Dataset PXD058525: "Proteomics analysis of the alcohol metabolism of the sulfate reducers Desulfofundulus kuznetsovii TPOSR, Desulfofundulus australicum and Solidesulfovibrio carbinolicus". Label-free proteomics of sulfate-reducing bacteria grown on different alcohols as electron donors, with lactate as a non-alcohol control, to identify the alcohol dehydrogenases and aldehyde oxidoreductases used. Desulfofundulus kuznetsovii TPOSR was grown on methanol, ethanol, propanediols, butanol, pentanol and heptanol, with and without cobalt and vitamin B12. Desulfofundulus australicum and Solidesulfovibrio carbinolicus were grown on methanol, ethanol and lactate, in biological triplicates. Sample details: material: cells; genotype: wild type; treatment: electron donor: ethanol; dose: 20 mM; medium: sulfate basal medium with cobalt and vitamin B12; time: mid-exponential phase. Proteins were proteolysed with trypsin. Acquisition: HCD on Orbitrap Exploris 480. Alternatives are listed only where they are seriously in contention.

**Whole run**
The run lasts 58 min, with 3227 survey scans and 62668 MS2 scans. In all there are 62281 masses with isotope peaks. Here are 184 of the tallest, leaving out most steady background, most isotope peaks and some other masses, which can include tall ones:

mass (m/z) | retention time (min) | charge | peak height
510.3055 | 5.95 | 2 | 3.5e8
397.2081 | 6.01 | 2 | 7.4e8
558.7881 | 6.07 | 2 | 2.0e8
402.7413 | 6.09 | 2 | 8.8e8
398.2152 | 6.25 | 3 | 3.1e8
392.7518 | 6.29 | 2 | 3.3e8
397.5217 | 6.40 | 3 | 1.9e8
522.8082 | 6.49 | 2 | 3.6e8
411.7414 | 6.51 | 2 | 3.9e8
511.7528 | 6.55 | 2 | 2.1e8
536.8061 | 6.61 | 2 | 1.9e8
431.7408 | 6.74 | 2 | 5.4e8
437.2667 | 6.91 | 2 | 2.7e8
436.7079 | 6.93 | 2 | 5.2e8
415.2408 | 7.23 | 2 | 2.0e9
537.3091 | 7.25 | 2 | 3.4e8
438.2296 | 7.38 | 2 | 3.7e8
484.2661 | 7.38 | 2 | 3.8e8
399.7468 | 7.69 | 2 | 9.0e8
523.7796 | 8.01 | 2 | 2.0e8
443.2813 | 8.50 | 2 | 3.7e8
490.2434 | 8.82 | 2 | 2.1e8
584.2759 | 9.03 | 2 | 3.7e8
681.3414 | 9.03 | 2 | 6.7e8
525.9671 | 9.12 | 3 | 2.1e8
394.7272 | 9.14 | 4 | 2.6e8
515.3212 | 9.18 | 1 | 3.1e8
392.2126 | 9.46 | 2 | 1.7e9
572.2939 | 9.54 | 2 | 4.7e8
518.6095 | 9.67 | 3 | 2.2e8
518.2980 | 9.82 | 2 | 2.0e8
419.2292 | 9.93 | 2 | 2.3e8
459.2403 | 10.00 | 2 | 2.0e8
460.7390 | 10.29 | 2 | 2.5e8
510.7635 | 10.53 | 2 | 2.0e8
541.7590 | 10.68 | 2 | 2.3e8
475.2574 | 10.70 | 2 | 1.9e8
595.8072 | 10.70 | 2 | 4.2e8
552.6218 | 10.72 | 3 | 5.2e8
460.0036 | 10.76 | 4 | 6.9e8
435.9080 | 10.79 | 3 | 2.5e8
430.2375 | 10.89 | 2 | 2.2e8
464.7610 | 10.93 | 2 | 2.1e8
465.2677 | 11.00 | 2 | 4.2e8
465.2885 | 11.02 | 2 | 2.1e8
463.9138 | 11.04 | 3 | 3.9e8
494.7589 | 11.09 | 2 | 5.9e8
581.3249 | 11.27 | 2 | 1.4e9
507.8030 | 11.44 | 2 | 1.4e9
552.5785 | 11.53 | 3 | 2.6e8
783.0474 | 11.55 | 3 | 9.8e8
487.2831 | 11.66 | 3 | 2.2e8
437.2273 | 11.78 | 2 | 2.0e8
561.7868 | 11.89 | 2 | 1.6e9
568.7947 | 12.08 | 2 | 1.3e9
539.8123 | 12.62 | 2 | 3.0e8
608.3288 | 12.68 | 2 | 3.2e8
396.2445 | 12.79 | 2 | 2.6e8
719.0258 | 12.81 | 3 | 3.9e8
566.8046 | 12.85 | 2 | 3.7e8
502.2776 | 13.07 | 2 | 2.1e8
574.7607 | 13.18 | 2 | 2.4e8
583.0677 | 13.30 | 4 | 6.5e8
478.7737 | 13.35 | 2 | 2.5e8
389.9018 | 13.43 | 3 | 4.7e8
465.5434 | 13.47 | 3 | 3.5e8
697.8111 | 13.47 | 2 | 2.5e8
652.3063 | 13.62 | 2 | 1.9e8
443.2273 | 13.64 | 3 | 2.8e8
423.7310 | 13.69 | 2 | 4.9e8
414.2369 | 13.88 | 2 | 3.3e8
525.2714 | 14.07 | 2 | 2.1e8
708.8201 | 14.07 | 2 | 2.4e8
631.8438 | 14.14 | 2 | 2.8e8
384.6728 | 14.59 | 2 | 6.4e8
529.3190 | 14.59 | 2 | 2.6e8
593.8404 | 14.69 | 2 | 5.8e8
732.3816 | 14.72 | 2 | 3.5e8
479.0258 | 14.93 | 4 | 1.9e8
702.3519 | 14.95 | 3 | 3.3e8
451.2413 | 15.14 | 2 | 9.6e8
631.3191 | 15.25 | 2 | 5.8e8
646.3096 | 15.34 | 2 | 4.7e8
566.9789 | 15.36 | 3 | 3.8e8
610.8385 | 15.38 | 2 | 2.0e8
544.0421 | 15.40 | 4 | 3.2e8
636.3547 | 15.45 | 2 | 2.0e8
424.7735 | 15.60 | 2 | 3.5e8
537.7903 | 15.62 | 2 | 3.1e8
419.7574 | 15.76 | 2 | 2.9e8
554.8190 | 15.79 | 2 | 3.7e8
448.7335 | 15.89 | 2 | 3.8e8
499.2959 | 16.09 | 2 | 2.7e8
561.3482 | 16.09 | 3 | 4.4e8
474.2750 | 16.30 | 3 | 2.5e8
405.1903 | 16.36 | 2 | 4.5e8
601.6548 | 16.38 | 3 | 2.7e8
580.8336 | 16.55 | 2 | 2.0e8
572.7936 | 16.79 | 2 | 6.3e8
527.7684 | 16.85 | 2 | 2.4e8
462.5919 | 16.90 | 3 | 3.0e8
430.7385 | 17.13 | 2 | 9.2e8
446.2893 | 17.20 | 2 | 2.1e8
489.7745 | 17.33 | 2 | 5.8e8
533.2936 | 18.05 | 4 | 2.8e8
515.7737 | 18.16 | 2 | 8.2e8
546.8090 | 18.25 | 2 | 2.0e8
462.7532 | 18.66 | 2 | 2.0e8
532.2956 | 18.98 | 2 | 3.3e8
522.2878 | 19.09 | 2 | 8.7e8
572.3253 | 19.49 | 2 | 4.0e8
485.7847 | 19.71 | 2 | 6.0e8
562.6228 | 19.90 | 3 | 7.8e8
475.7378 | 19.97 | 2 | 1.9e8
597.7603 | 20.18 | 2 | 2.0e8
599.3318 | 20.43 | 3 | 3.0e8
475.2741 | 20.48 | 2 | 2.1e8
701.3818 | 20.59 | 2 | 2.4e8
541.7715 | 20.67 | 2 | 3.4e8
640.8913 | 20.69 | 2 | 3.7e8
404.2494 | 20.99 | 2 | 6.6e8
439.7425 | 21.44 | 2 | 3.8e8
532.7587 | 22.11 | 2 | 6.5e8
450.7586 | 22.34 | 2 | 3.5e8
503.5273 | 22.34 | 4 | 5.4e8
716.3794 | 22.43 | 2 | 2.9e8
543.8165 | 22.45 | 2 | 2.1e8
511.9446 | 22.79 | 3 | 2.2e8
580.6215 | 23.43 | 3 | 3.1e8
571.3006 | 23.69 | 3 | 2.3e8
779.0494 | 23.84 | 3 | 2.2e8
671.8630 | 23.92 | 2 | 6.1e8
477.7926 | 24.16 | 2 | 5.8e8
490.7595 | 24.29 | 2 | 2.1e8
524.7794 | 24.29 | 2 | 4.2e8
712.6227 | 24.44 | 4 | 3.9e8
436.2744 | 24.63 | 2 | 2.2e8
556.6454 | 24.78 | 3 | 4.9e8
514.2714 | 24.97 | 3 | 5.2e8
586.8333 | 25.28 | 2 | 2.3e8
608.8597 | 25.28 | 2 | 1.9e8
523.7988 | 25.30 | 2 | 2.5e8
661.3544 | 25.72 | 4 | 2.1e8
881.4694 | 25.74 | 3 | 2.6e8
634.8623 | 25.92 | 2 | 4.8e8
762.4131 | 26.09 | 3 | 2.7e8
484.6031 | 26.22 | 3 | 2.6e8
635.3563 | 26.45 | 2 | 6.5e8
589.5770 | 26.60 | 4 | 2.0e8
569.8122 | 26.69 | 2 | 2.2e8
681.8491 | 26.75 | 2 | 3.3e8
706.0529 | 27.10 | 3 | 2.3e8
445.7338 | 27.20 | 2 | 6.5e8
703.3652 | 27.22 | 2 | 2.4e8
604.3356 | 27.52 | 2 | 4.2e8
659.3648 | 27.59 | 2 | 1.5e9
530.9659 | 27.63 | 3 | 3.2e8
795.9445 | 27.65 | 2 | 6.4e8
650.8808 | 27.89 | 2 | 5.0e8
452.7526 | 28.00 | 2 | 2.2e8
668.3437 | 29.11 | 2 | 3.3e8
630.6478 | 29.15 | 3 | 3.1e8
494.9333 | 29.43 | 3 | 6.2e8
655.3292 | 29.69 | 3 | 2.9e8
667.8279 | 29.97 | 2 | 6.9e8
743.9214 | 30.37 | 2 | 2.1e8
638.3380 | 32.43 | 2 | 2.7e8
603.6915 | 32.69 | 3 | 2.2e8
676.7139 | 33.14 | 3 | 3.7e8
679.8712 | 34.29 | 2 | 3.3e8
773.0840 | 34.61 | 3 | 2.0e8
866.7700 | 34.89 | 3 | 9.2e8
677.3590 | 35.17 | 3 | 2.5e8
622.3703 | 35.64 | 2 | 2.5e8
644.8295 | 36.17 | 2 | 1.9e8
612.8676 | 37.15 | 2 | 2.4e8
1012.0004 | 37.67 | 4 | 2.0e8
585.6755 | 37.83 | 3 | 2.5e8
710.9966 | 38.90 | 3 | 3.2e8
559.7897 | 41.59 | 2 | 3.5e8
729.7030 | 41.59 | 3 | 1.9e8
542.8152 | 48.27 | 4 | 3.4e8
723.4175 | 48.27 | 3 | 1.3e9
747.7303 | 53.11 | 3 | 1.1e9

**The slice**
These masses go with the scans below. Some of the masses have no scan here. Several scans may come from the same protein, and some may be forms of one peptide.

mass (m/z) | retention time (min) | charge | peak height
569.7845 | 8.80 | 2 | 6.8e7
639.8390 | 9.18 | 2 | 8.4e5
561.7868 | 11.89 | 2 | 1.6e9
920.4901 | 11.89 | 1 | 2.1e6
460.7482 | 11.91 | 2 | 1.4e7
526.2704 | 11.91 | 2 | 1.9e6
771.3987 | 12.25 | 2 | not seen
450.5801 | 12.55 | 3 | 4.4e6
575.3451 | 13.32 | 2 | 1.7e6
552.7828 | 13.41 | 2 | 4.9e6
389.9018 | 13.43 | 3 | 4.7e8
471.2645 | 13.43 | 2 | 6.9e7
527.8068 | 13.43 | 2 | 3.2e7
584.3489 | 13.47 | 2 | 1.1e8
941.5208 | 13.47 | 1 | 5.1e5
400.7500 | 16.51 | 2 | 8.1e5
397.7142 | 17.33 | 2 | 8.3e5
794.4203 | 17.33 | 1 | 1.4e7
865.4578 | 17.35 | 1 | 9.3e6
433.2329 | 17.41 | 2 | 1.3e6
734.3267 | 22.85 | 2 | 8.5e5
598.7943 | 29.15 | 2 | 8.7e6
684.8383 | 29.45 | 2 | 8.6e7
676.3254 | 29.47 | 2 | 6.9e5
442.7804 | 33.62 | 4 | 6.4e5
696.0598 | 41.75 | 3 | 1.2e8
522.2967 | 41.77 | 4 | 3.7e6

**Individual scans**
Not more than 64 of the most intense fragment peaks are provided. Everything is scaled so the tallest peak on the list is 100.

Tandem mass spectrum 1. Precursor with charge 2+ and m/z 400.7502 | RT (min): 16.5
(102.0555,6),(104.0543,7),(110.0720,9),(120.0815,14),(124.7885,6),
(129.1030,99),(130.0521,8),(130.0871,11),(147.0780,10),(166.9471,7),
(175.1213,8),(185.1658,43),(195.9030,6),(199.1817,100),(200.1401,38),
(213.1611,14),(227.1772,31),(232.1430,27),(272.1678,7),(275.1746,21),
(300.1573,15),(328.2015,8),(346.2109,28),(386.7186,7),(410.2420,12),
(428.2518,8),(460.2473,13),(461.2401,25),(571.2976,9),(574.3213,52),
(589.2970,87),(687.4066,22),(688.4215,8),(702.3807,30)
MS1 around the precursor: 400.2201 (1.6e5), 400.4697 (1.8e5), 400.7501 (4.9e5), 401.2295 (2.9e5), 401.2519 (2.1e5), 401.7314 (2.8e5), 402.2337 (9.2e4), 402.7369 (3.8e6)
Explained peaks:
a2: 199.1817
y5: 574.3213
b2: 227.1772
y3: 346.2109
y4: 461.2401
y6: 687.4066
y2: 275.1746
internal-LDA: 300.1573
y1: 147.0780
y3-H2O: 328.2015
internal-LDAK: 428.2518
y1-NH3: 130.0521
Candidates, best first:
1) LLLDAKQ, confident
Source protein: Adenylyl-sulfate reductase subunit alpha (aprA, A0A4P6HRV0, Solidesulfovibrio carbinolicus)

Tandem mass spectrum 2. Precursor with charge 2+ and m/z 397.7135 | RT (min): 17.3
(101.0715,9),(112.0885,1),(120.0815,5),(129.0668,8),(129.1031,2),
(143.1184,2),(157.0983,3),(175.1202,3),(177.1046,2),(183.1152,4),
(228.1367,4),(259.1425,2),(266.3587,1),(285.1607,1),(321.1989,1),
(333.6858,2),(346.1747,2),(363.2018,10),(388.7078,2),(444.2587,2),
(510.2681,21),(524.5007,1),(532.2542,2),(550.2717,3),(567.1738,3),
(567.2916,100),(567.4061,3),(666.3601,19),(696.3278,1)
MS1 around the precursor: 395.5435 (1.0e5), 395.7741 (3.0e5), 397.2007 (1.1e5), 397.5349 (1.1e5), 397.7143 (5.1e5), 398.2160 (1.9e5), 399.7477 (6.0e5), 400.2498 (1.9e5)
Explained peaks:
y5: 567.2916
y4: 510.2681
y6: 666.3601
y3: 363.2018
a2: 101.0715
b2: 129.0668
Imm-F: 120.0815
b3: 228.1367
y1: 175.1202
internal-VG: 157.0983
y5-NH3: 550.2717
y2-NH3: 259.1425
y6 2+: 333.6858
y3-NH3: 346.1747
prec-H2O 2+: 388.7078
internal-VG-CO: 129.1031
b4: 285.1607
Imm-R-NH3: 112.0885
Candidates, best first:
1) GAVGFSTR, confident
Source protein: Adenylyl-sulfate reductase subunit alpha (aprA, A0A4P6HRV0, Solidesulfovibrio carbinolicus)

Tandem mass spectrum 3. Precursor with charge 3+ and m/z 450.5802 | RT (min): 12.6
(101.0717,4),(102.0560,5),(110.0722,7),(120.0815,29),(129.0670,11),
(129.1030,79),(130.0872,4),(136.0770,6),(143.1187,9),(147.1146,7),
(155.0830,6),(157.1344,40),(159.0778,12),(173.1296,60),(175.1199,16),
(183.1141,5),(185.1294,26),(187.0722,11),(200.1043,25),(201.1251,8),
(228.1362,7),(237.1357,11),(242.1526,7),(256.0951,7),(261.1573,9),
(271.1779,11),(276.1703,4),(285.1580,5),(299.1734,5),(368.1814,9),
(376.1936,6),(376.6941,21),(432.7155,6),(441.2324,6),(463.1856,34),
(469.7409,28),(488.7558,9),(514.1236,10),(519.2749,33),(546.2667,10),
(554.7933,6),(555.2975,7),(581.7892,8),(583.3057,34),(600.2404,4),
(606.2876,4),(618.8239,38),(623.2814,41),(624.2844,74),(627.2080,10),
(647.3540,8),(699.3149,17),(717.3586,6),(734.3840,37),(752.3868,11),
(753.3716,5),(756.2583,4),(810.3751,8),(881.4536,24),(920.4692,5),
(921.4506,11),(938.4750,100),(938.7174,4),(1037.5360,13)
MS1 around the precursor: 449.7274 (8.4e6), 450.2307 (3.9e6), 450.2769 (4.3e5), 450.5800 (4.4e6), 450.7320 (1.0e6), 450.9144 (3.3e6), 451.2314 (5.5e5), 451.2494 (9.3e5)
Explained peaks:
y8: 938.4750
y1-H2O: 129.1030
a2: 157.1344
y12 2+: 618.8239
y6: 734.3840
y11 2+: 583.3057
y9 2+: 519.2749
Imm-F: 120.0815
y8 2+: 469.7409
b2: 185.1294
internal-AGA: 200.1043
y7: 881.4536
y9: 1037.5360
internal-AG: 129.0670
y8-NH3: 921.4506
y2: 261.1573
y5: 647.3540
b3: 242.1526
y1: 147.1146
internal-GAV: 228.1362
y10 2+ M+1: 555.2975
y10 2+: 554.7933
y7 2+: 441.2324
y6-NH3: 717.3586
y7-NH3 2+: 432.7155
Imm-E: 102.0560
internal-GAVG: 285.1580
y8-H2O: 920.4692
internal-AGAV: 299.1734
internal-AG-CO: 101.0717
y1-NH3: 130.0872
Candidates, best first:
1) IAGAVGFSTRENK, confident
Source protein: Adenylyl-sulfate reductase subunit alpha (aprA, A0A4P6HRV0, Solidesulfovibrio carbinolicus)

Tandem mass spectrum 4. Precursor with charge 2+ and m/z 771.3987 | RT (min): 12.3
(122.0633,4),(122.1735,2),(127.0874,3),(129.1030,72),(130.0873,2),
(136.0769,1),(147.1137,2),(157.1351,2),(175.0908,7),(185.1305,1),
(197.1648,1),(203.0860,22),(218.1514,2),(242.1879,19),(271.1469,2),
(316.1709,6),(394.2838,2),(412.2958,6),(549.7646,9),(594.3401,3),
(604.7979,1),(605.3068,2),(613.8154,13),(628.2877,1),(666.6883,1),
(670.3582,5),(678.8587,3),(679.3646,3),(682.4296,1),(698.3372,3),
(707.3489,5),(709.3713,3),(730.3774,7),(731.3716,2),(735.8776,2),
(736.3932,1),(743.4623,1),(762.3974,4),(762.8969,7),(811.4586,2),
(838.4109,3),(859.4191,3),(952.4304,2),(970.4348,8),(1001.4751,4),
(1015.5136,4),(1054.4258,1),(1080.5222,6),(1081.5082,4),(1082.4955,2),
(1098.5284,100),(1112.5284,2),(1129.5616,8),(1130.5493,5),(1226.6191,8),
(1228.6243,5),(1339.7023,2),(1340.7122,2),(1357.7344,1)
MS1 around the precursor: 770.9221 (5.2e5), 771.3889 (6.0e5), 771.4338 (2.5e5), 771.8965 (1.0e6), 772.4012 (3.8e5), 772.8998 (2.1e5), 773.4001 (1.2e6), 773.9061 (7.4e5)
Explained peaks:
y9: 1098.5284
y1-H2O: 129.1030
b2: 203.0860
internal-LK: 242.1879
y10 2+: 613.8154
y9 2+: 549.7646
y10: 1226.6191
a2: 175.0908
y9-H2O: 1080.5222
b3: 316.1709
y11 2+: 670.3582
y9-NH3: 1081.5082
y8: 1001.4751
prec-H2O 2+: 762.3974
y5: 594.3401
y6: 709.3713
y7: 838.4109
y1: 147.1137
y12 2+: 735.8776
y2: 218.1514
y11 M+1: 1340.7122
y11: 1339.7023
y10-NH3 2+: 605.3068
y1-NH3: 130.0873
Imm-Y: 136.0769
Candidates, best first:
1) AMLKPYEDRGYAK, confident
Source protein: Adenylyl-sulfate reductase subunit alpha (aprA, A0A4P6HRV0, Solidesulfovibrio carbinolicus)
Further peaks fit a co-eluting peptide: ALKVNGVEPTAENAK, 2+, precursor 770.92. Ions: b2 185.1305, b4 412.2958, b7 682.4296, y7 730.3774, y8 859.4191, y10 1015.5136, y11 1129.5616, y12 1228.6243

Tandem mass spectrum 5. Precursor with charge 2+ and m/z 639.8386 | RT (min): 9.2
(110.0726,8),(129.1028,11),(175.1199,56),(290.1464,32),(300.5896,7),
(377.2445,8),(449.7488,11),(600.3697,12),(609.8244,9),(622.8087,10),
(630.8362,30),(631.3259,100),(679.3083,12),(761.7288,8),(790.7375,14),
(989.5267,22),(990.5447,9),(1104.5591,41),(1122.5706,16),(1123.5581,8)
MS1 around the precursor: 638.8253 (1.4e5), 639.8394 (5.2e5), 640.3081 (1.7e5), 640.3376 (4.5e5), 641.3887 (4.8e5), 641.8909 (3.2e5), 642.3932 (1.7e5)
Explained peaks:
prec-NH3 2+: 631.3259
y1: 175.1199
b9: 1104.5591
y2: 290.1464
prec-H2O 2+: 630.8362
b8: 989.5267
y9: 1122.5706
b5: 600.3697
y5: 679.3083
Candidates, best first:
1) RAMLKPYEDR, likely
Source protein: Adenylyl-sulfate reductase subunit alpha (aprA, A0A4P6HRV0, Solidesulfovibrio carbinolicus), if the peptide is right

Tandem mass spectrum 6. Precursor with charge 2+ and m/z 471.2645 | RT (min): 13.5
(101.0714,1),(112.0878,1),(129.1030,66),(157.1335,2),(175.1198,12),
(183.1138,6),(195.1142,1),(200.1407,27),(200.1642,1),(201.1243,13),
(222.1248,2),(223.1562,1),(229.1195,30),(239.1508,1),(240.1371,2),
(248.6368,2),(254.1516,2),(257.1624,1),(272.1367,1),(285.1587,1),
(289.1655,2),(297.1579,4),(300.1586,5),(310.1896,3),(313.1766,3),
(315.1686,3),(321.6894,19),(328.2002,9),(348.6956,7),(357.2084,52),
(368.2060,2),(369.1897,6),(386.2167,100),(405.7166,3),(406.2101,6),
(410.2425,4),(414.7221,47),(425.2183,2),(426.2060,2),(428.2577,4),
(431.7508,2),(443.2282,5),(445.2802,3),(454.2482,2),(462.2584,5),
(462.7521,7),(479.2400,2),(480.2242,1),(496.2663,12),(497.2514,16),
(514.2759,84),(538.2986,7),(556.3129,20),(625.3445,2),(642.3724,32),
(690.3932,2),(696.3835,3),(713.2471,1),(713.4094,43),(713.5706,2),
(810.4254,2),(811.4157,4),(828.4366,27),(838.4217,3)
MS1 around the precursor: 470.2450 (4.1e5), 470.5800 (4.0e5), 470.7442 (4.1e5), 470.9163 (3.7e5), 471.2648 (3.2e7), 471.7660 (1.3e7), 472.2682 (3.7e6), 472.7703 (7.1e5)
Explained peaks:
y3: 386.2167
y4: 514.2759
y6 2+: 357.2084
y7 2+: 414.7221
y6: 713.4094
y5: 642.3724
b2: 229.1195
y7: 828.4366
internal-AK: 200.1407
b5: 556.3129
y5 2+: 321.6894
y4-NH3: 497.2514
a2: 201.1243
y4-H2O: 496.2663
y1: 175.1198
internal-AKQ: 328.2002
b5-H2O: 538.2986
y6-NH3 2+: 348.6956
prec-NH3 2+: 462.7521
y7-NH3 2+: 406.2101
y3-NH3: 369.1897
prec-H2O 2+: 462.2584
b3: 300.1586
internal-DAKQ: 443.2282
b4-H2O: 410.2425
b4: 428.2577
y7-NH3: 811.4157
internal-DAK: 315.1686
y6-NH3: 696.3835
y5-NH3 2+: 313.1766
y7-H2O 2+: 405.7166
y3-H2O: 368.2060
y5-NH3: 625.3445
y2: 289.1655
y7-H2O: 810.4254
Imm-R-NH3: 112.0878
Imm-Q: 101.0714
y2-NH3: 272.1367
internal-KQ: 257.1624
Candidates, best first:
1) LDAKQPNR, confident
Source protein: Adenylyl-sulfate reductase subunit alpha (aprA, A0A4P6HRV0, Solidesulfovibrio carbinolicus)

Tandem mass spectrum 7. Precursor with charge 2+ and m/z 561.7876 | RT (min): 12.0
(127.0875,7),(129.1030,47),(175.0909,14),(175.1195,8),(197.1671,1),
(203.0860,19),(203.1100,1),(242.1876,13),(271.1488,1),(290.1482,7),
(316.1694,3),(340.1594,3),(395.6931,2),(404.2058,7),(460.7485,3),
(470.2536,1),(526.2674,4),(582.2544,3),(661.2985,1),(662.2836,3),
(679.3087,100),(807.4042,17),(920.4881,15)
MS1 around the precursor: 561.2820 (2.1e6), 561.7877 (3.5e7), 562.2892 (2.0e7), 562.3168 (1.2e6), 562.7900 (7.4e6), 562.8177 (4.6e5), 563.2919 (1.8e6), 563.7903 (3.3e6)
Against scan 4, this peptide measures about 419.22 Da lighter. Shared peaks include scan 4's b2 and b3. Shifted by that mass, divided by the ion's charge: that scan's y5 to 175.1195 (y1 here), y6 to 290.1482 (y2 here), y8 to 582.2544 (y4 here), y9 to 679.3087 (y5 here), y9 2+ to 340.1594 (y5 2+ here).
Explained peaks:
y5: 679.3087
b2: 203.0860
y6: 807.4042
y7: 920.4881
a2: 175.0909
internal-LK: 242.1876
y1: 175.1195
y6 2+: 404.2058
y2: 290.1482
y8 2+: 526.2674
y4: 582.2544
y7 2+: 460.7485
b3: 316.1694
y5-NH3: 662.2836
y5 2+: 340.1594
y6-NH3 2+: 395.6931
y5-H2O: 661.2985
Candidates, best first:
1) AMLKPYEDR, confident
Source protein: Adenylyl-sulfate reductase subunit alpha (aprA, A0A4P6HRV0, Solidesulfovibrio carbinolicus)

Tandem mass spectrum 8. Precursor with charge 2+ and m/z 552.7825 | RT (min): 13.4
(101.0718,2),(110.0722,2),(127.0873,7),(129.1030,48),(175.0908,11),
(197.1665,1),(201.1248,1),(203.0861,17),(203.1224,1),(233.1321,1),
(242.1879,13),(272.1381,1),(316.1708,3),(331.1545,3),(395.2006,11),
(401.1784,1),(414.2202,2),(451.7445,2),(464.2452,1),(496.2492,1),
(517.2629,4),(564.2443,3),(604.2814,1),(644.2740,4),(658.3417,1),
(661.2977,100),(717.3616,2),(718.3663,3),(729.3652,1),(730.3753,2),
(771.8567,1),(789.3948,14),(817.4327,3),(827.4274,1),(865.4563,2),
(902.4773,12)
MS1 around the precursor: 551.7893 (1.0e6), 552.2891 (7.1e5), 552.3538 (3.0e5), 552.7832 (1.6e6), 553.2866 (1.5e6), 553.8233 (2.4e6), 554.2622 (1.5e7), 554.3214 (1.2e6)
Against scan 7, this peptide measures about 18.01 Da lighter. Recurring here: scan 7's b2 and b3. Shifted by that mass, divided by the ion's charge: that scan's y2 to 272.1381, y4 to 564.2443, y5 to 661.2977, y5 2+ to 331.1545, y6 to 789.3948.
Explained peaks:
y5: 661.2977
b2: 203.0861
y6: 789.3948
internal-LK: 242.1879
y7: 902.4773
a2: 175.0908
y6 2+: 395.2006
y5-NH3: 644.2740
y8 2+: 517.2629
y4: 564.2443
y5 2+: 331.1545
b3: 316.1708
y7 2+: 451.7445
y3: 401.1784
y2: 272.1381
Candidates, best first:
1) AMLKPYED(-18.01)R, probable
Source protein: Adenylyl-sulfate reductase subunit alpha (aprA, A0A4P6HRV0, Solidesulfovibrio carbinolicus)

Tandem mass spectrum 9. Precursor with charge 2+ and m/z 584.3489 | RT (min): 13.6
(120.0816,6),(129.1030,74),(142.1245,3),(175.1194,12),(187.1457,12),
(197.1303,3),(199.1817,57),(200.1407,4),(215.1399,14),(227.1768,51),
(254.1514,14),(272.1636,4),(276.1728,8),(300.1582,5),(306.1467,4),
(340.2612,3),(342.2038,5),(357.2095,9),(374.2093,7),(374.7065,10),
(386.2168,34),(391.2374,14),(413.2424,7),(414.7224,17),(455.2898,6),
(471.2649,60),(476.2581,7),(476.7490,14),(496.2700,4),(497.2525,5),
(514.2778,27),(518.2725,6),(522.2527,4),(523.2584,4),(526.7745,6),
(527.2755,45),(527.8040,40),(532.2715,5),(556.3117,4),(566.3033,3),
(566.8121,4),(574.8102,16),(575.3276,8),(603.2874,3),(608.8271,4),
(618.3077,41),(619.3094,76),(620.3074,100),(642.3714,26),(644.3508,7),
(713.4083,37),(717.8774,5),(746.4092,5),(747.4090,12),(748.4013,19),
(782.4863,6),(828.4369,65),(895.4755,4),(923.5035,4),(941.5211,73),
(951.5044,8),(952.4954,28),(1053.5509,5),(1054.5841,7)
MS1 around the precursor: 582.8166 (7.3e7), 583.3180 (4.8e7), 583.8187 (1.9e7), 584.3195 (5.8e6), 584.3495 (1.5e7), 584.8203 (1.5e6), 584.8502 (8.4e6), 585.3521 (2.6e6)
Relative to scan 6, the neutral mass is about 226.17 Da heavier. Shared peaks include that scan's y1, y3, y4, y5, y6, y6 2+, y7 and y7 2+. Shifted by that mass: that scan's b2 to 455.2898 (b4 here), b5 to 782.4863 (b7 here).
Explained peaks:
y8: 941.5211
y7: 828.4369
y8 2+: 471.2649
a2: 199.1817
b2: 227.1768
y9 2+: 527.8040
y6: 713.4083
y3: 386.2168
y4: 514.2778
y5: 642.3714
y7 2+: 414.7224
y1: 175.1194
y6 2+: 357.2095
internal-LLDA: 413.2424
b4: 455.2898
b7: 782.4863
internal-LDA: 300.1582
internal-LLD: 342.2038
y4-NH3: 497.2525
y8-H2O: 923.5035
internal-AK: 200.1407
b3: 340.2612
Candidates, best first:
1) LLLDAKQPNR, confident
Source protein: Adenylyl-sulfate reductase subunit alpha (aprA, A0A4P6HRV0, Solidesulfovibrio carbinolicus)

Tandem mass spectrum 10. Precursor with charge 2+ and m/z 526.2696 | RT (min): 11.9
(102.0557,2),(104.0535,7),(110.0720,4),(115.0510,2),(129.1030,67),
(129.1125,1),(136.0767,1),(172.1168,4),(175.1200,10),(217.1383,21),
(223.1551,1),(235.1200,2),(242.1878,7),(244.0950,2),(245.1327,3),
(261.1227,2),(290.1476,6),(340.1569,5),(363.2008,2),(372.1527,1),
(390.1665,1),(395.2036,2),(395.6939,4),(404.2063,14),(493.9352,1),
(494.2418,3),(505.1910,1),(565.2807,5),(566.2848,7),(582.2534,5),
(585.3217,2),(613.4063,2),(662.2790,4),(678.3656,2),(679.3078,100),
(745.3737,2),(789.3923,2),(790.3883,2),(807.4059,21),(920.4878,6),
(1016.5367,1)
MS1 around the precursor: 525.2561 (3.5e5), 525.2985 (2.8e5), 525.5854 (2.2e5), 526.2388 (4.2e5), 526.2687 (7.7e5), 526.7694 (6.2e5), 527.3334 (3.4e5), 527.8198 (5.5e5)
Relative to scan 7, this peptide measures about 71.04 Da lighter. The two peak together, so the shorter may have broken off the longer in the ion source. The peaks in common include scan 7's y1, y2, y4, y5, y5 2+, y6, y6 2+ and y7. Moved by the same mass: that scan's b3 to 245.1327 (b2 here).
Explained peaks:
y5: 679.3078
a2: 217.1383
y6: 807.4059
y6 2+: 404.2063
y1: 175.1200
internal-LK: 242.1878
Imm-M: 104.0535
y2: 290.1476
y7: 920.4878
y4: 582.2534
y5 2+: 340.1569
y6-NH3 2+: 395.6939
y5-NH3: 662.2790
b2: 245.1327
y6-H2O 2+: 395.2036
internal-PY: 261.1227
Imm-E: 102.0557
y6-H2O: 789.3923
Imm-Y: 136.0767
Imm-R: 129.1125
internal-PYE: 390.1665
Candidates, best first:
1) MLKPYEDR, confident
Source protein: Adenylyl-sulfate reductase subunit alpha (aprA, A0A4P6HRV0, Solidesulfovibrio carbinolicus)

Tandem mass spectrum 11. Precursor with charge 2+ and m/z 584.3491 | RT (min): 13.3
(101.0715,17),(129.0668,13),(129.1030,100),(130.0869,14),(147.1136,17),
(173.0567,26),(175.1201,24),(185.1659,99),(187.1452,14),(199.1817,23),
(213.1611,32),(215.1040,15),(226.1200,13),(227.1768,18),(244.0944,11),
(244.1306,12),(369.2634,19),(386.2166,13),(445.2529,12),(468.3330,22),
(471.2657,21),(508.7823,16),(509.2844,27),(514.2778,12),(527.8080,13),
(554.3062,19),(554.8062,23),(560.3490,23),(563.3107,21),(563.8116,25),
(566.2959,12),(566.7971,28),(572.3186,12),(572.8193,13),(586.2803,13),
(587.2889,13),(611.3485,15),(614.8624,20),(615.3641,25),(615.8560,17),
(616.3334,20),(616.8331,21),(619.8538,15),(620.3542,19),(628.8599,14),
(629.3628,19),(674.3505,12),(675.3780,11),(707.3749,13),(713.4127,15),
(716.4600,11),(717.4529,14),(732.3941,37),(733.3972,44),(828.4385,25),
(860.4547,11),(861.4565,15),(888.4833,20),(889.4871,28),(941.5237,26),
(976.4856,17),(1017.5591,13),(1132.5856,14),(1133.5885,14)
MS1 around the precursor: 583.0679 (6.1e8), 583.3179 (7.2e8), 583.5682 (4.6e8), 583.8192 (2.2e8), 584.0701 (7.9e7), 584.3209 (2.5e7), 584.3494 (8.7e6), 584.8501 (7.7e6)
Same precursor as scan 9 and at about the same time. Shared peaks include scan 9's y1, y3, y4, y6, y7, y8, y8 2+ and y9 2+.
Explained peaks:
y8: 941.5237
y7: 828.4385
y1: 175.1201
a2: 199.1817
y8 2+: 471.2657
b2: 227.1768
Imm-Q: 101.0715
y6: 713.4127
y3: 386.2166
y9 2+: 527.8080
y4: 514.2778
Candidates, best first:
1) LLLDAKQPNR, probable
Source protein: Adenylyl-sulfate reductase subunit alpha (aprA, A0A4P6HRV0, Solidesulfovibrio carbinolicus)

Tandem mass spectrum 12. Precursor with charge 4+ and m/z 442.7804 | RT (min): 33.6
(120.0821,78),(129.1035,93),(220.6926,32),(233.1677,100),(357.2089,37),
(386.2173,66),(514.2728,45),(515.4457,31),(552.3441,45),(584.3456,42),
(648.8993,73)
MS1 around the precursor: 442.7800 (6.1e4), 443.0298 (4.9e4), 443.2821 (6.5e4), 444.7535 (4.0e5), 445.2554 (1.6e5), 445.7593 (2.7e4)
Compared with scan 9, the neutral mass is about 600.41 Da heavier. The peaks in common include scan 9's y3, y4 and y6 2+.
Explained peaks:
a2: 233.1677
Imm-F: 120.0821
y3: 386.2173
y14 3+: 552.3441
y4: 514.2728
y10 2+: 584.3456
y6 2+: 357.2089
Candidates, best first:
1) IFIVKLLLDAKQPNR, probable
Source protein: Adenylyl-sulfate reductase subunit alpha (aprA, A0A4P6HRV0, Solidesulfovibrio carbinolicus)

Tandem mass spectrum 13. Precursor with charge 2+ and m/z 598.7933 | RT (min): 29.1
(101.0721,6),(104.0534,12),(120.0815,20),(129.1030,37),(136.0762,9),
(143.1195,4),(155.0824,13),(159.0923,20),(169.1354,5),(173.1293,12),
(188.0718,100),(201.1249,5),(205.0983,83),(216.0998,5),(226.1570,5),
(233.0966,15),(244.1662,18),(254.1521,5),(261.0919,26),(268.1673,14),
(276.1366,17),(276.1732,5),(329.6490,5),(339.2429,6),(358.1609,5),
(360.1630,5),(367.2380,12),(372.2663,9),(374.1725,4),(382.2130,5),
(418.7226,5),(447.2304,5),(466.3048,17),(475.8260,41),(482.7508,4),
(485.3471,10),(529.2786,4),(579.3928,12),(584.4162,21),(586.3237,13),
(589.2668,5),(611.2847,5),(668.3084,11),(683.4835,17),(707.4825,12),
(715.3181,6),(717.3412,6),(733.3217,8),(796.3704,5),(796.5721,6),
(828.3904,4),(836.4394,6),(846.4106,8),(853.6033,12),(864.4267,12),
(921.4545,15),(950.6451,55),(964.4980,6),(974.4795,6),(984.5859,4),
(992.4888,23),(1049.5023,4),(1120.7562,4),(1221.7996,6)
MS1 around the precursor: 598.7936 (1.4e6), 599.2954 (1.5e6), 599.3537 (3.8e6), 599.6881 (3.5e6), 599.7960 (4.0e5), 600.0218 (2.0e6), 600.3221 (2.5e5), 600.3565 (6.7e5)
Explained peaks:
y1: 205.0983
b10: 992.4888
Imm-W: 159.0923
Imm-F: 120.0815
y2: 276.1366
b9: 921.4545
b8: 864.4267
b6: 668.3084
Imm-Y: 136.0762
b8-H2O: 846.4106
b10-H2O: 974.4795
a8: 836.4394
a10: 964.4980
internal-GPV: 254.1521
b5: 611.2847
b2: 276.1732
b3-NH3: 374.1725
y5: 529.2786
y10: 1049.5023
Candidates, best first:
1) FKDGYGPVGAW, confident
Source protein: Adenylyl-sulfate reductase subunit alpha (aprA, A0A4P6HRV0, Solidesulfovibrio carbinolicus)

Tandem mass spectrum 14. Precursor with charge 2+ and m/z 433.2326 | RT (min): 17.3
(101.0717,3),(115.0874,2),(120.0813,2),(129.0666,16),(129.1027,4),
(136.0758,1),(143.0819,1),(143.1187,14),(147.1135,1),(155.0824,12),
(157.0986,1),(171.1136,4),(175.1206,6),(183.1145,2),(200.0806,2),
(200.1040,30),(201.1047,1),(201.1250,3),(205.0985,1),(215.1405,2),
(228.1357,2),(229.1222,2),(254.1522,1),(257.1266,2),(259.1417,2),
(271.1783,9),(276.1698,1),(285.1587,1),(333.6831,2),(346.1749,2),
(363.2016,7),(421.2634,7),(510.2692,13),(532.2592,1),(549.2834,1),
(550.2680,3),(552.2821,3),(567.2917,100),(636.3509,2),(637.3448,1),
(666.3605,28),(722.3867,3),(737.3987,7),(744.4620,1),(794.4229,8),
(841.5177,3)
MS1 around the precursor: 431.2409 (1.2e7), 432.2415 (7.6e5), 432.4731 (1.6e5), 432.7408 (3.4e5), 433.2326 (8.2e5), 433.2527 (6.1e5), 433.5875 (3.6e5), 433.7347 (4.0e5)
Against scan 2, this peptide measures about 71.04 Da heavier. Recurring here: scan 2's y1, y3, y4, y5, y6 and y6 2+. Moved by the same mass: scan 2's b2 to 200.1040 (b3 here).
Explained peaks:
y5: 567.2917
b3: 200.1040
y6: 666.3605
b2: 129.0666
internal-AV-CO: 143.1187
y4: 510.2692
y8: 794.4229
y3: 363.2016
y7: 737.3987
y1: 175.1206
internal-VG-CO: 129.1027
internal-AV: 171.1136
y5-NH3: 550.2680
a2: 101.0717
Imm-F: 120.0813
y6 2+: 333.6831
y2-NH3: 259.1417
internal-GAV: 228.1357
y3-NH3: 346.1749
y5-H2O: 549.2834
internal-GF: 205.0985
y2: 276.1698
internal-VG: 157.0986
internal-GAVG: 285.1587
Candidates, best first:
1) AGAVGFSTR, confident
Source protein: Adenylyl-sulfate reductase subunit alpha (aprA, A0A4P6HRV0, Solidesulfovibrio carbinolicus)

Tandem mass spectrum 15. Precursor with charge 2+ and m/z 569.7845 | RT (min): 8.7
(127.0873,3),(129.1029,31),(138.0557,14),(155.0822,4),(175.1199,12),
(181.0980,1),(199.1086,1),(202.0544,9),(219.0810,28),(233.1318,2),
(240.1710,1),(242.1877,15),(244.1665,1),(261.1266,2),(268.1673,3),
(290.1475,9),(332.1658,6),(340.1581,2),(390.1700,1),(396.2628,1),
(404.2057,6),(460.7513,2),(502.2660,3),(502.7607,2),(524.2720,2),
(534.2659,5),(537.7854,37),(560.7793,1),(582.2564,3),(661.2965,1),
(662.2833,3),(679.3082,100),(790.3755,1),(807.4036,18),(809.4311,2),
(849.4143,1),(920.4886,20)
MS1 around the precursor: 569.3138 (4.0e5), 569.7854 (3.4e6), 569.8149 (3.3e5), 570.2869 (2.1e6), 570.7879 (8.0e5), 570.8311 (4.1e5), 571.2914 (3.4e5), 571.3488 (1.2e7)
Against scan 7, this peptide measures about 15.99 Da heavier. Shared peaks include that scan's y2, y4, y5, y5 2+, y6, y6 2+, y7 and y7 2+. Moved by the same mass, divided by the ion's charge: scan 7's b2 to 219.0810, b3 to 332.1658, y8 2+ to 534.2659.
Explained peaks:
y5: 679.3082
prec-CH4SO 2+: 537.7854
b2: 219.0810
y7: 920.4886
y6: 807.4036
internal-LK: 242.1877
y1: 175.1199
y2: 290.1475
b3: 332.1658
y6 2+: 404.2057
y8 2+: 534.2659
b2-CH4SO: 155.0822
y8-CH4SO 2+: 502.2660
y4: 582.2564
b3-CH4SO: 268.1673
y5-NH3: 662.2833
y5 2+: 340.1581
internal-M(+15.99)L-CO: 233.1318
y7 2+: 460.7513
internal-M(+15.99)L: 261.1266
b4-CH4SO: 396.2628
prec-H2O 2+: 560.7793
internal-PYE: 390.1700
b7: 849.4143
y6-NH3: 790.3755
y5-H2O: 661.2965
Candidates, best first:
1) AM(+15.99)LKPYEDR, confident
Source protein: Adenylyl-sulfate reductase subunit alpha (aprA, A0A4P6HRV0, Solidesulfovibrio carbinolicus)

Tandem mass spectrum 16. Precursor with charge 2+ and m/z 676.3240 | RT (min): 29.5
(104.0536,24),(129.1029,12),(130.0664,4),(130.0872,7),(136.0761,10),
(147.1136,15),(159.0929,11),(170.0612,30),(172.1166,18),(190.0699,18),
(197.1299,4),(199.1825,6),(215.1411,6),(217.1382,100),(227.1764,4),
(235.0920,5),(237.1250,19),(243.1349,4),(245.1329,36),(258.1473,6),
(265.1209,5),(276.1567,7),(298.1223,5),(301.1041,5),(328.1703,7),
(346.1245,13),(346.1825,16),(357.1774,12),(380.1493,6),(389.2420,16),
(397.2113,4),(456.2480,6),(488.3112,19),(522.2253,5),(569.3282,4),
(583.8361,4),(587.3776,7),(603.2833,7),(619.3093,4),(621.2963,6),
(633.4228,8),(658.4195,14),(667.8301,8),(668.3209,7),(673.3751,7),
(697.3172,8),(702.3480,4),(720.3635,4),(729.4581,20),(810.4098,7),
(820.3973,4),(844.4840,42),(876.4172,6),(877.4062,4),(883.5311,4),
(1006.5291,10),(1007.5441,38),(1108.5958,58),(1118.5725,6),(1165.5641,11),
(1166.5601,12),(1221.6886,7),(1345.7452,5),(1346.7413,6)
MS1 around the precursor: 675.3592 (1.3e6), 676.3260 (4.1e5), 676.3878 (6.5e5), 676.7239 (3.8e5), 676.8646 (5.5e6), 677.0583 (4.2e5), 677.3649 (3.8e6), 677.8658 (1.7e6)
Explained peaks:
Imm-M: 104.0536
y1: 147.1136
y10 M+1: 1166.5601
y1-H2O: 129.1029
y10: 1165.5641
Imm-W: 159.0929
Imm-Y: 136.0761
y6: 697.3172
y7: 810.4098
y1-NH3: 130.0872
b2: 298.1223
y3: 397.2113
Candidates, best first:
1) WQ(-17.03)IMINGESYK, unlikely
Source protein: Adenylyl-sulfate reductase subunit alpha (aprA, A0A4P6HRV0, Solidesulfovibrio carbinolicus), if the peptide is right

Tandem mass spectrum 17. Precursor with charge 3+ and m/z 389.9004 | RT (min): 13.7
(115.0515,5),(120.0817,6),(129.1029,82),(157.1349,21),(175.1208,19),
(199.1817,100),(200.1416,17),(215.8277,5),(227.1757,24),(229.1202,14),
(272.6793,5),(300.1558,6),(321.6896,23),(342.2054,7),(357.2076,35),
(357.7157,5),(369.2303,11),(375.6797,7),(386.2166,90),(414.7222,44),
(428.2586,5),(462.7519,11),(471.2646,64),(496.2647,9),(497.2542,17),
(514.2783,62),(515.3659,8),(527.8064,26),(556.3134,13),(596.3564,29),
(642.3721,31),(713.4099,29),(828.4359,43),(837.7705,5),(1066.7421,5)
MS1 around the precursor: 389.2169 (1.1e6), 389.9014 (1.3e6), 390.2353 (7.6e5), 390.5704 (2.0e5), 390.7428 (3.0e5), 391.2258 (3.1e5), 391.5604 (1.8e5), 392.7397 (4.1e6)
The same neutral mass as scan 9, in a different charge state and at about the same time. Recurring here: scan 9's y4, y5, y6, y6 2+, y7, y7 2+, y8 2+ and y9 2+.
Explained peaks:
a2: 199.1817
y3: 386.2166
y8 2+: 471.2646
y4: 514.2783
y7 2+: 414.7222
y7: 828.4359
y6 2+: 357.2076
y5: 642.3721
y6: 713.4099
y9 2+: 527.8064
b2: 227.1757
y5 2+: 321.6896
y1: 175.1208
y4-NH3: 497.2542
internal-AK: 200.1416
internal-LD: 229.1202
y8-NH3 2+: 462.7519
y4-H2O: 496.2647
internal-LLD: 342.2054
internal-LDA: 300.1558
Candidates, best first:
1) LLLDAKQPNR, confident
Source protein: Adenylyl-sulfate reductase subunit alpha (aprA, A0A4P6HRV0, Solidesulfovibrio carbinolicus)

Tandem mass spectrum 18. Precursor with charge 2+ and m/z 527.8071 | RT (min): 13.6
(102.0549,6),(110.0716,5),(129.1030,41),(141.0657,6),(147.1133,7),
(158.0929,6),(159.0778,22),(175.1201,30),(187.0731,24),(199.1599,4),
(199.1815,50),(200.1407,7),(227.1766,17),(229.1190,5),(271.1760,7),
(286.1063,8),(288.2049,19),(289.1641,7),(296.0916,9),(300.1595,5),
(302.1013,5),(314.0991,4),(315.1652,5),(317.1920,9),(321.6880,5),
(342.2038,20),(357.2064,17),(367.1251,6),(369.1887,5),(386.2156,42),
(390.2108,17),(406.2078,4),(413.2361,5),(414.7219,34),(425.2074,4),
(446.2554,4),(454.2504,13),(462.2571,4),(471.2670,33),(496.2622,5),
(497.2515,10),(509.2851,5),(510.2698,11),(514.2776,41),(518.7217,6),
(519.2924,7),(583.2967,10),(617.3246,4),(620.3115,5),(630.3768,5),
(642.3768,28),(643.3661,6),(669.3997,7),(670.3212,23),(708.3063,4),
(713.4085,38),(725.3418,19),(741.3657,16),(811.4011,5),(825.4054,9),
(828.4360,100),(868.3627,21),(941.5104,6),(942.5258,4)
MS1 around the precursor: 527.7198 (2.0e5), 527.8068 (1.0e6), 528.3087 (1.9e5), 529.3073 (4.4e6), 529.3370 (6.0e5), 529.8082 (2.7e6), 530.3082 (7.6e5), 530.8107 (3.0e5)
Compared with scan 17, this peptide measures about 113.08 Da lighter. The two peak together, so the shorter may have broken off the longer in the ion source. Shared peaks include scan 17's y4, y5, y5 2+, y6, y6 2+, y7, y7 2+ and y8 2+.
Explained peaks:
y7: 828.4360
a2: 199.1815
y3: 386.2156
y4: 514.2776
y6: 713.4085
y7 2+: 414.7219
y8 2+: 471.2670
y1: 175.1201
y5: 642.3768
internal-DA: 187.0731
internal-DA-CO: 159.0778
b3: 342.2038
y6 2+: 357.2064
b2: 227.1766
y4-NH3: 497.2515
internal-AK: 200.1407
b6: 669.3997
prec-NH3 2+: 519.2924
b5 2+: 271.1760
y2: 289.1641
y1-NH3: 158.0929
y8: 941.5104
y4-H2O: 496.2622
internal-DAK: 315.1652
y3-NH3: 369.1887
internal-LD: 229.1190
y5 2+: 321.6880
internal-LDA: 300.1595
y7-NH3: 811.4011
b4: 413.2361
y8-H2O 2+: 462.2571
y7-NH3 2+: 406.2078
Candidates, best first:
1) LLDAKQPNR, confident
Source protein: Adenylyl-sulfate reductase subunit alpha (aprA, A0A4P6HRV0, Solidesulfovibrio carbinolicus)

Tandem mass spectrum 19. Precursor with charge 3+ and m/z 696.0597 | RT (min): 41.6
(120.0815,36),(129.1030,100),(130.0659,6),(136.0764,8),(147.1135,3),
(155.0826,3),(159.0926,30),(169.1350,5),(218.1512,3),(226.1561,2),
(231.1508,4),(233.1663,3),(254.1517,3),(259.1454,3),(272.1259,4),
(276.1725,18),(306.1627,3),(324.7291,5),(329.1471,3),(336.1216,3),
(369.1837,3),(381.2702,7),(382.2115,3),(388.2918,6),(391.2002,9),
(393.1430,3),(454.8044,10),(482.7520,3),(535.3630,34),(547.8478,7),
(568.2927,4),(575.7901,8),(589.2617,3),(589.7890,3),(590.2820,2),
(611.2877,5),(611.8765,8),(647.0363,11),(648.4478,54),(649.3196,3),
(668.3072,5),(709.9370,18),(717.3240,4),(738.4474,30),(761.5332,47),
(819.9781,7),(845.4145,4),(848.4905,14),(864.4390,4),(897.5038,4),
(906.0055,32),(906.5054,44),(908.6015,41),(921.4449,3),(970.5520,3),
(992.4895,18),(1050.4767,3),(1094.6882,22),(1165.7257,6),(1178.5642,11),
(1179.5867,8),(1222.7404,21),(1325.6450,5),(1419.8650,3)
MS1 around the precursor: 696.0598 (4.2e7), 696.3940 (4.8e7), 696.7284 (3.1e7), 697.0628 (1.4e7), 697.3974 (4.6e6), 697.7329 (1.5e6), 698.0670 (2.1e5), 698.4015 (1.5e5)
Compared with scan 13, this peptide measures about 889.59 Da heavier. The peaks in common include scan 13's b2, b5, b6, b8, b9 and b10. Moved by the same mass: scan 13's y1 to 1094.6882 (y8 here), y2 to 1165.7257 (y9 here).
Explained peaks:
y1-H2O: 129.1030
y5: 648.4478
y6: 761.5332
y16 2+ M+1: 906.5054
y7: 908.6015
Imm-F: 120.0815
y4: 535.3630
y16 2+: 906.0055
Imm-W: 159.0926
y13 2+: 738.4474
y8: 1094.6882
y10: 1222.7404
b10: 992.4895
b2: 276.1725
y12 2+: 709.9370
y15 2+: 848.4905
y17 3+: 647.0363
b11: 1178.5642
y7 2+: 454.8044
b3: 391.2002
y10 2+: 611.8765
Imm-Y: 136.0764
y14 2+: 819.9781
y6 2+: 381.2702
y8 2+: 547.8478
y9: 1165.7257
y3: 388.2918
b6: 668.3072
b12: 1325.6450
b5: 611.2877
y5 2+: 324.7291
b8: 864.4390
internal-DGYG: 393.1430
b9: 921.4449
internal-GP: 155.0826
internal-GPV: 254.1517
b2-NH3: 259.1454
y1: 147.1135
b11 2+: 589.7890
internal-DGY: 336.1216
y2: 218.1512
Candidates, best first:
1) FKDGYGPVGAWFLLFK(+42.05)AK, probable
Source protein: Adenylyl-sulfate reductase subunit alpha (aprA, A0A4P6HRV0, Solidesulfovibrio carbinolicus)

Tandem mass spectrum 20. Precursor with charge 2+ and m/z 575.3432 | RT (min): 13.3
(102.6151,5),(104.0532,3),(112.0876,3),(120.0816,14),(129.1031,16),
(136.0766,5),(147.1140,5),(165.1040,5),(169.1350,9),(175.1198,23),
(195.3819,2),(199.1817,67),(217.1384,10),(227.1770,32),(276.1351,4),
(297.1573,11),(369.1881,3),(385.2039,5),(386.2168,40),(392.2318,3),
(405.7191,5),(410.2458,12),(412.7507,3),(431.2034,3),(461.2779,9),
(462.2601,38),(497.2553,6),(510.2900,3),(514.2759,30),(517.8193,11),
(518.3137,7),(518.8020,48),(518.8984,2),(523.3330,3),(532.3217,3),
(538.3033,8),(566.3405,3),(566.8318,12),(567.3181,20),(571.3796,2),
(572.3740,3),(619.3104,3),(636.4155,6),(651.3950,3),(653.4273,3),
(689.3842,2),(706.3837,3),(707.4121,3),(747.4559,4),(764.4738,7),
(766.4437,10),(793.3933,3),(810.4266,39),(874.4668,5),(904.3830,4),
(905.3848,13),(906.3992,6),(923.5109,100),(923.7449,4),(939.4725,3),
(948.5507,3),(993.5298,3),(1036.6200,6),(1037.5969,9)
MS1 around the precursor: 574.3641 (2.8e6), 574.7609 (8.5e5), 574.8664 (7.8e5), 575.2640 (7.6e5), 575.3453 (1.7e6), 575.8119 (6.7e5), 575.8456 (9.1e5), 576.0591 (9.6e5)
Compared with scan 17, this peptide measures about 18.01 Da lighter. The peaks in common include that scan's b2, y1, y3 and y4. Shifted by that mass, divided by the ion's charge: that scan's y7 to 810.4266, y7 2+ to 405.7191, y8 2+ to 462.2601, y9 2+ to 518.8020.
Explained peaks:
y8: 923.5109
a2: 199.1817
y9 2+: 518.8020
y3: 386.2168
y7: 810.4266
y8 2+: 462.2601
b2: 227.1770
y4: 514.2759
y1: 175.1198
prec-NH3 2+: 566.8318
internal-LD(-18.01)AK: 410.2458
internal-D(-18.01)AK: 297.1573
b7: 764.4738
y4-NH3: 497.2553
b6: 636.4155
y7 2+: 405.7191
Imm-R-NH3: 112.0876
y9-NH3 2+: 510.2900
y3-NH3: 369.1881
prec-H2O 2+: 566.3405
y7-NH3: 793.3933
Candidates, best first:
1) LLLD(-18.01)AKQPNR, probable
Source protein: Adenylyl-sulfate reductase subunit alpha (aprA, A0A4P6HRV0, Solidesulfovibrio carbinolicus)

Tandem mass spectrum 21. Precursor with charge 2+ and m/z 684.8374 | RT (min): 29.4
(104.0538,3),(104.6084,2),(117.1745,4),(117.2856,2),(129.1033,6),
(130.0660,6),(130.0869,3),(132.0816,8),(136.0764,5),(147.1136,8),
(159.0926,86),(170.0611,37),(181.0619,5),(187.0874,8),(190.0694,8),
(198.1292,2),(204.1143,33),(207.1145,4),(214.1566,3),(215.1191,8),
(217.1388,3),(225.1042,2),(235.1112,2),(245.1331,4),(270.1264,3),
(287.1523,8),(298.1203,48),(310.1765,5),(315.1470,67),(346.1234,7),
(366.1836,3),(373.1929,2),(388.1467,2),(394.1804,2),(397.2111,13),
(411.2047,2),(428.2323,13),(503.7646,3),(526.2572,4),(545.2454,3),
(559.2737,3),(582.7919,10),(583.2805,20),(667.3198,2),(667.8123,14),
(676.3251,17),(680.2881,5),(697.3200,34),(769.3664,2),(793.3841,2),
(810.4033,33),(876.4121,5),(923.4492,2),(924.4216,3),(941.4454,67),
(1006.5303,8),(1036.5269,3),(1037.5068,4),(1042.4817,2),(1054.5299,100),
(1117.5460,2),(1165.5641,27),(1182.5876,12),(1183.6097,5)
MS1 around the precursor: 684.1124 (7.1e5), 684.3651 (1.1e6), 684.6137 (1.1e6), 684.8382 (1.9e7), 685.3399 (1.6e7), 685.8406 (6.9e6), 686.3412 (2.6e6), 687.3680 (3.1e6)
Explained peaks:
y9: 1054.5299
Imm-W: 159.0926
b2: 315.1470
y8: 941.4454
b2-NH3: 298.1203
y6: 697.3200
y7: 810.4033
y10-NH3: 1165.5641
y5: 583.2805
prec-NH3 2+: 676.3251
b3: 428.2323
y3: 397.2111
y10: 1182.5876
y10-H2O 2+: 582.7919
y1: 147.1136
a2: 287.1523
y1-H2O: 129.1033
y6-NH3: 680.2881
y2: 310.1765
Imm-Y: 136.0764
y4: 526.2572
y9-NH3: 1037.5068
internal-IM: 245.1331
internal-IM-CO: 217.1388
b4: 559.2737
y9-H2O: 1036.5269
y1-NH3: 130.0869
y8-NH3: 924.4216
Imm-M: 104.0538
b3-NH3: 411.2047
y7-NH3: 793.3841
internal-NGES: 388.1467
b9-NH3: 1042.4817
internal-QIM: 373.1929
Candidates, best first:
1) WQIMINGESYK, confident
Source protein: Adenylyl-sulfate reductase subunit alpha (aprA, A0A4P6HRV0, Solidesulfovibrio carbinolicus)

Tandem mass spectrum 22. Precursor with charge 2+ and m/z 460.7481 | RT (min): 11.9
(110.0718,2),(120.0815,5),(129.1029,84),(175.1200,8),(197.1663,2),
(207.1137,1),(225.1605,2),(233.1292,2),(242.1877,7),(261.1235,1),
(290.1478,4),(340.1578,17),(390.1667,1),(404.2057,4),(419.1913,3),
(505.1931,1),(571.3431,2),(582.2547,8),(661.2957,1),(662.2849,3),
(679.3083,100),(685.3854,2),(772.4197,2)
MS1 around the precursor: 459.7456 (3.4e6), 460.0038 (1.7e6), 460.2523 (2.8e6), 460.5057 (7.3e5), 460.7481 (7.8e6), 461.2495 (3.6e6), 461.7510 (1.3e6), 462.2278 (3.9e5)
Against scan 10, this peptide measures about 131.04 Da lighter. The two peak together, so the shorter may have broken off the longer in the ion source. Shared peaks include that scan's y1, y2, y4, y5, y5 2+ and y6 2+.
Explained peaks:
y5: 679.3083
y5 2+: 340.1578
y4: 582.2547
y1: 175.1200
b2: 242.1877
y2: 290.1478
y6 2+: 404.2057
y5-NH3: 662.2849
y3: 419.1913
internal-PY-CO: 233.1292
b2-NH3: 225.1605
internal-PYED: 505.1931
y5-H2O: 661.2957
internal-PYE: 390.1667
internal-PY: 261.1235
Candidates, best first:
1) LKPYEDR, confident
Source protein: Adenylyl-sulfate reductase subunit alpha (aprA, A0A4P6HRV0, Solidesulfovibrio carbinolicus)

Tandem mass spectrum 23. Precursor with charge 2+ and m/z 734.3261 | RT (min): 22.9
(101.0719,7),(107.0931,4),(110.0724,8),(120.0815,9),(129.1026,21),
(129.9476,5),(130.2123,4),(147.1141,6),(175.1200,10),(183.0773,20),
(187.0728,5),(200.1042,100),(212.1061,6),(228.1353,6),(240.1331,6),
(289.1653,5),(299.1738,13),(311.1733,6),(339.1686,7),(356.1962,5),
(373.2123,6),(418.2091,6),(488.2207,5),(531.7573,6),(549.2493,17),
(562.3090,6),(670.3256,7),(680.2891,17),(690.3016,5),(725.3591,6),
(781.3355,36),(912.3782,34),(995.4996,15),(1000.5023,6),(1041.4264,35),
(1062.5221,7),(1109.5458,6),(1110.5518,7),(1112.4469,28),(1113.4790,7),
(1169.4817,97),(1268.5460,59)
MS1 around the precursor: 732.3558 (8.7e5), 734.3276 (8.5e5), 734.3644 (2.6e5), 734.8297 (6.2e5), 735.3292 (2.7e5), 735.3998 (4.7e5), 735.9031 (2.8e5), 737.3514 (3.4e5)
Explained peaks:
b2: 200.1042
y10: 1169.4817
y11: 1268.5460
y6: 781.3355
y8: 1041.4264
y7: 912.3782
y9: 1112.4469
b2-NH3: 183.0773
y5: 680.2891
y4: 549.2493
b3: 299.1738
y1: 175.1200
b4-NH3: 339.1686
Imm-Q: 101.0719
y3: 418.2091
internal-QV: 228.1353
y2: 289.1653
y12-NH3 2+: 690.3016
b4: 356.1962
Candidates, best first:
1) AQVGAEMTMMENR, confident
Source protein: Adenylyl-sulfate reductase subunit alpha (aprA, A0A4P6HRV0, Solidesulfovibrio carbinolicus)

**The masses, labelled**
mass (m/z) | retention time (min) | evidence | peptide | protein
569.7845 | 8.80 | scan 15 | AM(+15.99)LKPYEDR | aprA
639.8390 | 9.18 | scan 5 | RAMLKPYEDR (uncertain) | aprA, if the peptide is right
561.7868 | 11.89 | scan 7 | AMLKPYEDR | aprA
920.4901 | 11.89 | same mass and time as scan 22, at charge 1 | LKPYEDR | aprA
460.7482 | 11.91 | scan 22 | LKPYEDR | aprA
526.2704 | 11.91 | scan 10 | MLKPYEDR | aprA
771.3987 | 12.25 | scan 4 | AMLKPYEDRGYAK | aprA
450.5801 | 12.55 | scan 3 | IAGAVGFSTRENK | aprA
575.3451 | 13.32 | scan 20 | LLLD(-18.01)AKQPNR | aprA
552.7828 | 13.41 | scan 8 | AMLKPYED(-18.01)R | aprA
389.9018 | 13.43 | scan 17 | LLLDAKQPNR | aprA
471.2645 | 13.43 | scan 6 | LDAKQPNR | aprA
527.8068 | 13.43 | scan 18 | LLDAKQPNR | aprA
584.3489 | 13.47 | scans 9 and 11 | LLLDAKQPNR | aprA
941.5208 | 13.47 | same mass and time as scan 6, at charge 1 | LDAKQPNR | aprA
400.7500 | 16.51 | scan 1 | LLLDAKQ | aprA
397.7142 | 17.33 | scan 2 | GAVGFSTR | aprA
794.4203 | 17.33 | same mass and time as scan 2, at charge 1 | GAVGFSTR | aprA
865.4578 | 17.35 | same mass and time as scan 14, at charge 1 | AGAVGFSTR | aprA
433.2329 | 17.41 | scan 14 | AGAVGFSTR | aprA
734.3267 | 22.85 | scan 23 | AQVGAEMTMMENR | aprA
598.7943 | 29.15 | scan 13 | FKDGYGPVGAW | aprA
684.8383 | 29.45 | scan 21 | WQIMINGESYK | aprA
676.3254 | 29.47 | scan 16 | WQ(-17.03)IMINGESYK (only a guess) | aprA, if the peptide is right
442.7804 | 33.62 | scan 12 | IFIVKLLLDAKQPNR | aprA
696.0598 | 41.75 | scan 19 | FKDGYGPVGAWFLLFK(+42.05)AK | aprA
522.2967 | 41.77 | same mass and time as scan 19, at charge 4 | FKDGYGPVGAWFLLFK(+42.05)AK | aprA

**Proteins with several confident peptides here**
- Scans 1, 2, 3, 4, 6, 7, 8, 9, 10, 11, 12, 13, 14, 15, 17, 18, 19, 20, 21, 22 and 23: 16 peptides of Adenylyl-sulfate reductase subunit alpha (aprA, A0A4P6HRV0, Solidesulfovibrio carbinolicus). These scans cover residues 161-171, 191-218, 265-277, 283-300 and 315-327 of its 666 residues. Scans 5 and 16 may belong here too.